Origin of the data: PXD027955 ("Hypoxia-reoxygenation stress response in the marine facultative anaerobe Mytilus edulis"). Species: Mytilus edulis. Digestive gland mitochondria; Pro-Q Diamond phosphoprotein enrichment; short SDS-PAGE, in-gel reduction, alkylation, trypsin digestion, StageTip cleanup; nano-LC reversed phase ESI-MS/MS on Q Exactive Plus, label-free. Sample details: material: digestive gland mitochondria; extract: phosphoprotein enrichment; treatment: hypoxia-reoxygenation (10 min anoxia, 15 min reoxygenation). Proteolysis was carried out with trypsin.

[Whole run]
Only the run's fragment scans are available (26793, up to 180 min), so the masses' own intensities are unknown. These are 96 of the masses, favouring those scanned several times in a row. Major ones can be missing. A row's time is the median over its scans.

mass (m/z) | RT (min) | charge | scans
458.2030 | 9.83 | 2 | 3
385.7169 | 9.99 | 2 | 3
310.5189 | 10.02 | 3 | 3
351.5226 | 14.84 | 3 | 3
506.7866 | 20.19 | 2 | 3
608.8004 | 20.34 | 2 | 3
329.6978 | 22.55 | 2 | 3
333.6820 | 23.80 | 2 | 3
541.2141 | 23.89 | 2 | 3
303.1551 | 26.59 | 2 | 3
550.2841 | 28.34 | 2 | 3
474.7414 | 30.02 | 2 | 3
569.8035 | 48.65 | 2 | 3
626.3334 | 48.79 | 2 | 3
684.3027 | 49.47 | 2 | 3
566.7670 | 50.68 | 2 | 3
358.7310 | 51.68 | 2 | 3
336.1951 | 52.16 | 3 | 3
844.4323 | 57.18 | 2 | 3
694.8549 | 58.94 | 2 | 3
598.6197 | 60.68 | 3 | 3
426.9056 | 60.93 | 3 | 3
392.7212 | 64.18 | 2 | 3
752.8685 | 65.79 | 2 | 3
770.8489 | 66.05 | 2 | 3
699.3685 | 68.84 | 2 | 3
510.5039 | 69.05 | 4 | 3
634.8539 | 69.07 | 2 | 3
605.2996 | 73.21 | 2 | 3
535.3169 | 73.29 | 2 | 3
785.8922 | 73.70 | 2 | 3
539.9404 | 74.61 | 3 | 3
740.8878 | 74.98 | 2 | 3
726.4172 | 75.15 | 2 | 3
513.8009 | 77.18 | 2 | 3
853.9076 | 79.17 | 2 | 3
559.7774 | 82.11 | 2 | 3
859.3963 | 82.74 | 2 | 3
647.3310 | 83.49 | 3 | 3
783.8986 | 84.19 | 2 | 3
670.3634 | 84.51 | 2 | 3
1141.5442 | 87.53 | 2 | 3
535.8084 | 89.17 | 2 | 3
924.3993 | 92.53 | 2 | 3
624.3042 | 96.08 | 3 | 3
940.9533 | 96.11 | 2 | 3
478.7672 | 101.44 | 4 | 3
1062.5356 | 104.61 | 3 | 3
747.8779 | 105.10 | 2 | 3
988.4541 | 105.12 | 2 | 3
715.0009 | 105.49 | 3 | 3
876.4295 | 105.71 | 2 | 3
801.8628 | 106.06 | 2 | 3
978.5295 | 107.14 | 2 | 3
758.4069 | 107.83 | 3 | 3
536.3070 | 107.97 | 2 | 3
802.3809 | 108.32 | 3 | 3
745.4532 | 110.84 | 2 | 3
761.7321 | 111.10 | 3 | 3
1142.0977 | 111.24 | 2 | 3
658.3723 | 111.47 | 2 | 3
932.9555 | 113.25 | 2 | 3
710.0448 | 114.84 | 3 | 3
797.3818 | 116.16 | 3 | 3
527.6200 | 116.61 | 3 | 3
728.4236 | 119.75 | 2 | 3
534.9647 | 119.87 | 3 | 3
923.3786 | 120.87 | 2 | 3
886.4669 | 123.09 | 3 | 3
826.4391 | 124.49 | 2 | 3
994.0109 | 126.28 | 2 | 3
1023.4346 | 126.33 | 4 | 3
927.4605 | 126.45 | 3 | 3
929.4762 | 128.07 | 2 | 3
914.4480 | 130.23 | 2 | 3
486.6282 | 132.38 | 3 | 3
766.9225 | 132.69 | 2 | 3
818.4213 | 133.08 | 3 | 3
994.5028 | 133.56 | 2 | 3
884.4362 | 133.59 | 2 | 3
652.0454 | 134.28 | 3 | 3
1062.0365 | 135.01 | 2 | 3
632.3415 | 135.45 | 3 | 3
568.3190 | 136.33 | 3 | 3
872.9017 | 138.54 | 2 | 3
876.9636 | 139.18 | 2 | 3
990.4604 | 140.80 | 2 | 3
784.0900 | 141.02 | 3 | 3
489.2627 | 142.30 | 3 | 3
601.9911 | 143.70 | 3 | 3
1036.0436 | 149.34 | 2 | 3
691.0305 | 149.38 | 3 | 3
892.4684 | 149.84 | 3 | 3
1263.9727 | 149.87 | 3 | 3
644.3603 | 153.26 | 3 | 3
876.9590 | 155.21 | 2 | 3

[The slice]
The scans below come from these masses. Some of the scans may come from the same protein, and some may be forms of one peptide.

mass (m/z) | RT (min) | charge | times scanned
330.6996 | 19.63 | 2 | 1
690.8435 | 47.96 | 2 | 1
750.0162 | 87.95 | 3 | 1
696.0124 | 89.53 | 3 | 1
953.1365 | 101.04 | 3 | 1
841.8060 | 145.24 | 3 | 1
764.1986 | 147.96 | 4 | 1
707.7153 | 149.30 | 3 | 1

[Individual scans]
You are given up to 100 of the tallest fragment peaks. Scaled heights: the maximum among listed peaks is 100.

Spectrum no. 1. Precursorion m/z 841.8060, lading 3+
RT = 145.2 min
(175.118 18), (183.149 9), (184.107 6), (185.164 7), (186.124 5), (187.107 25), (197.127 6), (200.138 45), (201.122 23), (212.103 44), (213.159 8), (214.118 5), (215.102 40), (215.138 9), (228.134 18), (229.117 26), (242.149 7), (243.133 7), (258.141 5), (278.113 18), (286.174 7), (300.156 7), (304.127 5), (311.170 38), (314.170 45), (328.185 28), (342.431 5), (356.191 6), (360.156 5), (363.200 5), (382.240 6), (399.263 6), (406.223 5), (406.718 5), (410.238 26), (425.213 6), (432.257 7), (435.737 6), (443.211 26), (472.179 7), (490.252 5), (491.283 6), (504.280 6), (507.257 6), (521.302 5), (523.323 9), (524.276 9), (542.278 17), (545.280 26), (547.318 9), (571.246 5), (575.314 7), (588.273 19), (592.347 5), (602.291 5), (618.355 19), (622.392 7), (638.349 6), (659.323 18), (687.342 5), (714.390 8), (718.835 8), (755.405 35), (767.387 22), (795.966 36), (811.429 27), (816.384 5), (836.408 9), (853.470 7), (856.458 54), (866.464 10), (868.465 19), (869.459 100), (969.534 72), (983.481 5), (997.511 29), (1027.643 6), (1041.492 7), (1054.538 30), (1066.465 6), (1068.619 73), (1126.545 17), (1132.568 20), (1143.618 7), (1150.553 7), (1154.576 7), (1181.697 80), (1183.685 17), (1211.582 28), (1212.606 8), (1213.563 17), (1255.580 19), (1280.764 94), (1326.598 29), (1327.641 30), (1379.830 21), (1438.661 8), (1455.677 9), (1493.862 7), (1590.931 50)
Matches:
#1 VDVIDIYNPNVVIVLTHATSIAR via the M+1 peak (0.95)
#2 VDVIDIYN[Deamidated]PNVVIVLTHATSIAR (0.05)
The extra dalton could be deamidation or an isotope peak.
Protein: G domain-containing protein (MEDL_34091, A0A8S3SHS8)
Fragment ions (top candidate): 175.12 is y_1+; 187.11 is a_2+; 215.10 is b_2+; 286.17 is a_3+; 311.17 is PNV internal; 314.17 is b_3+; 328.19 is DVI internal; 410.24 is PNVV internal; 425.21 is NPNV internal; 443.21 is DVID internal; 523.32 is PNVVI internal; 524.28 is b_5-H2O+; 542.28 is b_5+; 547.32 is y_5+; 618.36 is y_6+; 622.39 is PNVVIV internal; 755.41 is y_7+; 795.97 is y_15++; 856.46 is y_8+; 969.53 is y_9+; 1068.62 is y_10+; 1126.55 is b_10-NH3+; 1181.70 is y_11+; 1280.76 is y_12+; 1379.83 is y_13+; 1493.86 is y_14+; 1590.93 is y_15+

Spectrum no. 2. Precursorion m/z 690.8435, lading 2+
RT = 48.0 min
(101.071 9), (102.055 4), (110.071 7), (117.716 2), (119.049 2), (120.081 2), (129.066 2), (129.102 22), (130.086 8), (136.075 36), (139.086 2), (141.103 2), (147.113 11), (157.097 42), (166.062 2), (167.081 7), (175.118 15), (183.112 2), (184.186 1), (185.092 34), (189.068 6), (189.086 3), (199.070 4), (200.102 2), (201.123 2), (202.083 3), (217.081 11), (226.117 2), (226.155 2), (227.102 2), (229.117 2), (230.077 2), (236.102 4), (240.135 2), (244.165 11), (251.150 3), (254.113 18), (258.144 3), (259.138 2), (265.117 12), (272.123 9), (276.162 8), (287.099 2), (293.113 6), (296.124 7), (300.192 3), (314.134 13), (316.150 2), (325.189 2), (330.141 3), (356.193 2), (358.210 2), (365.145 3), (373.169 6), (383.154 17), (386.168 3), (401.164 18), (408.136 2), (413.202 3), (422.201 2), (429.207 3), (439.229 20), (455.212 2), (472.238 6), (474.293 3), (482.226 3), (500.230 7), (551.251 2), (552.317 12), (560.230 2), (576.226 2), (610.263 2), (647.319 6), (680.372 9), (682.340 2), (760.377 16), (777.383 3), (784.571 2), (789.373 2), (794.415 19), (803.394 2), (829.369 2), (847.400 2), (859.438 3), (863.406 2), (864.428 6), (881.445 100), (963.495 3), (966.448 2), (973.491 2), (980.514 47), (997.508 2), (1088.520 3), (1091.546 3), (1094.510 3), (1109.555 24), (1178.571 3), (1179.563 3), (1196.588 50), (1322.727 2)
Matches:
#1 SPSEVSNQIYTR (0.99)
Protein: TSPAN33 (MEDL_20092, A0A8S3R8K2)
Fragment ions: 101.07 is imm(Q); 102.06 is imm(E); 136.08 is imm(Y); 157.10 is a_2+; 167.08 is b_2-H2O+; 175.12 is y_1+; 185.09 is b_2+; 189.09 is SE-CO internal; 199.07 is SE-H2O internal; 201.12 is EV-CO internal; 202.08 is SN internal; 217.08 is SE internal; 229.12 is EV internal; 254.11 is b_3-H2O+; 259.14 is y_2-NH3+; 265.12 is YT internal; 272.12 is b_3+; 276.16 is y_2+; 296.12 is PSE-H2O internal; 314.13 is PSE internal; 316.15 is SEV internal; 330.14 is SNQ internal; 356.19 is NQI internal; 373.17 is a_4+; 383.15 is b_4-H2O+; 401.16 is b_4+; 413.20 is PSEV internal; 422.20 is y_3-NH3+; 429.21 is VSNQ internal; 439.23 is y_3+; 472.24 is a_5+; 482.23 is b_5-H2O+; 500.23 is b_5+; 552.32 is y_4+; 647.32 is y_11++; 680.37 is y_5+; 777.38 is y_6-NH3+; 794.42 is y_6+; 829.37 is b_8+; 881.45 is y_7+; 963.50 is y_8-NH3+; 980.51 is y_8+; 1091.55 is y_9-H2O+; 1109.56 is y_9+; 1178.57 is y_10-H2O+; 1179.56 is y_10-NH3+; 1196.59 is y_10+

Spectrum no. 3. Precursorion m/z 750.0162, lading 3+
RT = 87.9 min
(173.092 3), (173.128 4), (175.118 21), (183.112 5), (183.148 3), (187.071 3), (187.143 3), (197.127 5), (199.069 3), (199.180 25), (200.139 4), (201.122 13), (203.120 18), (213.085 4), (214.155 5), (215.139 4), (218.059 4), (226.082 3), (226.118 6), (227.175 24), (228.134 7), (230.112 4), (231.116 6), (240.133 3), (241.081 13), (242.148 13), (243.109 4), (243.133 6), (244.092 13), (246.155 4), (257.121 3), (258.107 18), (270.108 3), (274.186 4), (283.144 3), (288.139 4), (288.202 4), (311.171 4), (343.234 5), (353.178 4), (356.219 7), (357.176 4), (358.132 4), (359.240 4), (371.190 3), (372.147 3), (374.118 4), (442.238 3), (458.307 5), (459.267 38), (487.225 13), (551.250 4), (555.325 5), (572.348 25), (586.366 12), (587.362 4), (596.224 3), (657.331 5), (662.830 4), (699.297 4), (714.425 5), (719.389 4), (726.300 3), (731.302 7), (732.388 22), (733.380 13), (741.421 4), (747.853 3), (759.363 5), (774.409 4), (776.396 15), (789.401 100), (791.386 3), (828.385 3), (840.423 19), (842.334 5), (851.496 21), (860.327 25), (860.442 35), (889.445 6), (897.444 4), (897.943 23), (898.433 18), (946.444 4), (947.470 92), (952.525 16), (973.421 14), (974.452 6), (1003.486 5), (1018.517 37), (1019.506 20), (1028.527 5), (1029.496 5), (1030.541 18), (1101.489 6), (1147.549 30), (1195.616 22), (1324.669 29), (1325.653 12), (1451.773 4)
Matches:
#1 MVGAQDEELQEASAGC[Carbamidomethyl]IGNIR (0.99)
Protein: ARMC4 (MEDL_50795, A0A8S3U6V1)
Fragment ions: 175.12 is y_1+; 200.14 is NI-CO internal; 203.12 is a_2+; 214.16 is LQ-CO internal; 215.14 is EL-CO internal; 218.06 is GC[Carbamidomethyl] internal; 228.13 is NI internal; 230.11 is ASA internal; 231.12 is b_2+; 242.15 is LQ internal; 243.13 is EL internal; 244.09 is QD internal; 258.11 is QE internal; 288.14 is b_3+; 288.20 is y_2+; 353.18 is ELQ-H2O internal; 371.19 is ELQ internal; 372.15 is GAQD internal; 374.12 is DEE internal; 442.24 is y_4-NH3+; 459.27 is y_4+; 487.23 is b_5+; 555.33 is y_5-NH3+; 572.35 is y_5+; 731.30 is b_7+; 732.39 is y_6+; 759.36 is y_14++; 789.40 is y_7+; 842.33 is b_8-H2O+; 860.44 is y_8+; 947.47 is y_9+; 973.42 is b_9+; 1018.52 is y_10+; 1101.49 is b_10+; 1147.55 is y_11+

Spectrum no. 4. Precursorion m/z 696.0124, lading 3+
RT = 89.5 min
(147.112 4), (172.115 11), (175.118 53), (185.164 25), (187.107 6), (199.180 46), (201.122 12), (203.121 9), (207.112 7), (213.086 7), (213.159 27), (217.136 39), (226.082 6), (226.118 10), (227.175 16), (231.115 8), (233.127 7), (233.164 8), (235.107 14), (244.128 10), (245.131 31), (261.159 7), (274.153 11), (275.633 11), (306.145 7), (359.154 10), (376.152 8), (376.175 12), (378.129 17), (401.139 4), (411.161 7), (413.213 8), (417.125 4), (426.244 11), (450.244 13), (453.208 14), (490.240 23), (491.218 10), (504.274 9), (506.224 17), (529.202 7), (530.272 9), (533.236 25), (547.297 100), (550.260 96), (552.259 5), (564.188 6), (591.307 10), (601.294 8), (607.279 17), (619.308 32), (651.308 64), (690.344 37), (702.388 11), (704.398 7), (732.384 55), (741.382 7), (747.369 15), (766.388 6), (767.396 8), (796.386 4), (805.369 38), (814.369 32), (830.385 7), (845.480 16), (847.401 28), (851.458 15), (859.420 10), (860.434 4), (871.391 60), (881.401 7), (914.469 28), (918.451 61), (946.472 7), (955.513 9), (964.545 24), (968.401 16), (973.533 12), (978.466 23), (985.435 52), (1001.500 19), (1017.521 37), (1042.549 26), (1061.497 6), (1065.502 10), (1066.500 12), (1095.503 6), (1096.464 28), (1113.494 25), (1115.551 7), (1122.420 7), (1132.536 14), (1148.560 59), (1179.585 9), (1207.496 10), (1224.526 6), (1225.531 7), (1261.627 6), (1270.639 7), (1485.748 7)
Matches: none found

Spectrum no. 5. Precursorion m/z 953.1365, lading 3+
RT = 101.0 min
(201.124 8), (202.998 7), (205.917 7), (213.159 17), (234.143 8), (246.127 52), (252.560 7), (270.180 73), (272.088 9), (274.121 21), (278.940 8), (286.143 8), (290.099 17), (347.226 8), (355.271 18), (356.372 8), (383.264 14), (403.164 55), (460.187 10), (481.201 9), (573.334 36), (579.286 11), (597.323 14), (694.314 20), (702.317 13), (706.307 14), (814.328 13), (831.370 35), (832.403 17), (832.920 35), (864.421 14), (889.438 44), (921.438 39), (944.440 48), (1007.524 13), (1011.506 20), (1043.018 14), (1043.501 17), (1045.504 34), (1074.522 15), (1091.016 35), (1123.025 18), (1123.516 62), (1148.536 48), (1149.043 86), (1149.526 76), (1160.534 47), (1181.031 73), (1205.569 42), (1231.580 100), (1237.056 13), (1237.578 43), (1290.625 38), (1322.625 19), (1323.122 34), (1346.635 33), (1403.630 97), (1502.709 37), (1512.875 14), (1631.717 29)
Matches:
#1 LVGLLDC[Carbamidomethyl]GSVN[Deamidated]GPM[Oxidation]NPEIERDVEVAR via the M+1 peak (0.90)
Protein: ARMC4 (MEDL_50795, A0A8S3U6V1)
Fragment ions: 213.16 is b_2+; 270.18 is b_3+; 355.27 is a_4+; 383.26 is b_4+; 573.33 is y_5+; 864.42 is y_15++; 1043.50 is y_19++; 1123.52 is y_20++; 1181.03 is y_21++; 1205.57 is y_22-CH4SO++; 1237.58 is y_22++; 1290.63 is y_24-CH4SO++; 1322.63 is y_24++; 1323.12 is y_24++ isotope

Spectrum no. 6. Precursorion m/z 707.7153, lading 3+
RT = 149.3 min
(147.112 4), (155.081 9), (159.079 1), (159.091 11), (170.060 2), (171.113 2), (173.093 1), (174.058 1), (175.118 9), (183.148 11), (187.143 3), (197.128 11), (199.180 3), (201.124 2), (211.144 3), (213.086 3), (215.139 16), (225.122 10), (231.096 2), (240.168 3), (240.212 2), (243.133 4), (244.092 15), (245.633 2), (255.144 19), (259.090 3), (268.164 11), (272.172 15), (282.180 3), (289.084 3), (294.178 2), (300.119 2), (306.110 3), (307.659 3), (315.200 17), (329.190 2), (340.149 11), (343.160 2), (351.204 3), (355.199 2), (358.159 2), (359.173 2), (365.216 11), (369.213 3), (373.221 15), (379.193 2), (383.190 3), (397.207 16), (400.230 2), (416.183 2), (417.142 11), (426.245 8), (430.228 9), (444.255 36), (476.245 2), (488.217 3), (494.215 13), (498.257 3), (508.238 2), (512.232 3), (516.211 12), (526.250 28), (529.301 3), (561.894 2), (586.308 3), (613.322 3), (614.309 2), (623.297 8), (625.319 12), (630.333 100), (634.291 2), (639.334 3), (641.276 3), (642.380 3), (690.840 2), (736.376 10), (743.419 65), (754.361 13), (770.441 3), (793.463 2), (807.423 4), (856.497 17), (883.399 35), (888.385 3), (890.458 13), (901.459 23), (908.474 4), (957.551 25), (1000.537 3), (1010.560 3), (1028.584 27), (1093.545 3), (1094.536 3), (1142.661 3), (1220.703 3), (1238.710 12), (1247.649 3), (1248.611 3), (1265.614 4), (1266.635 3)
Matches:
#1 ELDPGLEEPIATLIWATPR (0.99)
Protein: IST1 homolog (MEDL_60400, A0A8S3USD8)
Fragment ions: 155.08 is PG internal; 159.09 is imm(W); 171.11 is GL internal; 173.09 is AT internal; 175.12 is y_1+; 183.15 is PI-CO internal; 211.14 is PI internal; 213.09 is DP internal; 215.14 is a_2+; 225.12 is b_2-H2O+; 231.10 is EE-CO internal; 243.13 is b_2+; 255.14 is y_2-NH3+; 259.09 is EE internal; 268.16 is PGL internal; 272.17 is y_2+; 282.18 is PIA internal; 340.15 is b_3-H2O+; 358.16 is b_3+; 373.22 is y_3+; 383.19 is LDPG internal; 397.21 is PGLE internal; 426.25 is y_4-H2O+; 444.26 is y_4+; 512.23 is b_5+; 526.25 is PGLEE internal; 623.30 is PGLEEP internal; 625.32 is b_6+; 630.33 is y_5+; 743.42 is y_6+; 754.36 is b_7+; 856.50 is y_7+; 883.40 is b_8+; 957.55 is y_8+; 1010.56 is y_9-H2O+; 1028.58 is y_9+; 1093.55 is b_10+; 1220.70 is y_11-H2O+; 1238.71 is y_11+; 1265.61 is b_12+

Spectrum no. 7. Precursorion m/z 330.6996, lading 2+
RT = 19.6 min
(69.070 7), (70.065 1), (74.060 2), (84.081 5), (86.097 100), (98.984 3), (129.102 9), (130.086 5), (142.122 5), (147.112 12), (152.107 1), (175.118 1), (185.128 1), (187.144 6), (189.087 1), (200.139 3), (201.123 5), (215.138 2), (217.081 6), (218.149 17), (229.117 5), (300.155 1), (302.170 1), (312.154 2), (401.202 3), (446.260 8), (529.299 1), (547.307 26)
Matches: no reliable match

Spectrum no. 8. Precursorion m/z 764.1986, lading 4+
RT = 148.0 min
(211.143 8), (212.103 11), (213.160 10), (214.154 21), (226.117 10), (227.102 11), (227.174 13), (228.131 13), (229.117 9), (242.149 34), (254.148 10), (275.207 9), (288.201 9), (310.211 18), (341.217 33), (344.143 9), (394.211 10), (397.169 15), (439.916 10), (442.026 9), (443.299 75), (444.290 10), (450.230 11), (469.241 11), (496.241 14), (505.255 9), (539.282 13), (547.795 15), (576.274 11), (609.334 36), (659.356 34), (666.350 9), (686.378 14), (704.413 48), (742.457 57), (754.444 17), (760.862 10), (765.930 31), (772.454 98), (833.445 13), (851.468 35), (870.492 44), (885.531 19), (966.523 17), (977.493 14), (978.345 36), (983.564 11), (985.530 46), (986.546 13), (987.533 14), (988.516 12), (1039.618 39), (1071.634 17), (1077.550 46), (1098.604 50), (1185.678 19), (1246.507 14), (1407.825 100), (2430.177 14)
Matches:
#1 QIGDVIKNPEIQVIVPVLLDALQDPAKK (0.90)
Protein: eIF-2-alpha kinase activator GCN1,Protein ILITYHIA (MEDL_7414, A0A8S3QCL2)
Fragment ions: 212.10 is NP internal; 213.16 is VI internal; 214.15 is a_2+; 227.10 is PE internal; 227.17 is LL internal; 229.12 is LD internal; 242.15 is b_2+; 275.21 is y_2+; 310.21 is IVP internal; 341.22 is IQV internal; 397.17 is b_4-NH3+; 443.30 is y_4+; 469.24 is KNPE internal; 496.24 is b_5-NH3+; 539.28 is b_10-NH3++; 547.80 is b_10++; 659.36 is b_12-H2O++; 686.38 is y_6+; 704.41 is y_13++; 754.44 is b_7+; 765.93 is b_14-NH3++; 851.47 is b_8-NH3+; 870.49 is y_8+; 985.53 is y_9+; 1077.55 is b_10-NH3+; 1098.60 is y_10+; 1407.83 is y_13+

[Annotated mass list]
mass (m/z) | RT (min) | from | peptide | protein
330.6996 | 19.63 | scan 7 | not assigned | -
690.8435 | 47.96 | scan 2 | SPSEVSNQIYTR | TSPAN33 (A0A8S3R8K2)
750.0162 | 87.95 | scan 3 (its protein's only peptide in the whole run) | MVGAQDEELQEASAGC[Carbamidomethyl]IGNIR | ARMC4 (A0A8S3U6V1) (rests on one peptide)
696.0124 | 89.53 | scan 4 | not assigned | -
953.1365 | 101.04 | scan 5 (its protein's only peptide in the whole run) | LVGLLDC[Carbamidomethyl]GSVN[Deamidated]GPM[Oxidation]NPEIERDVEVAR via the M+1 peak | ARMC4 (A0A8S3U6V1) (rests on one peptide)
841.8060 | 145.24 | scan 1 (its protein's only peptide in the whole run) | VDVIDIYNPNVVIVLTHATSIAR via the M+1 peak | G domain-containing protein (A0A8S3SHS8) (rests on one peptide)
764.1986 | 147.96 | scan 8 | QIGDVIKNPEIQVIVPVLLDALQDPAKK | eIF-2-alpha kinase activator GCN1,Protein ILITYHIA (A0A8S3QCL2)
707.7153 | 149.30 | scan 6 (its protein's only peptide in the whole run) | ELDPGLEEPIATLIWATPR | IST1 homolog (A0A8S3USD8) (rests on one peptide)

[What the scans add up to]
- Scans 3 and 5: 2 peptides of ARMC4 (MEDL_50795, A0A8S3U6V1). These scans cover residues 42-67 and 419-439 of its 451 residues.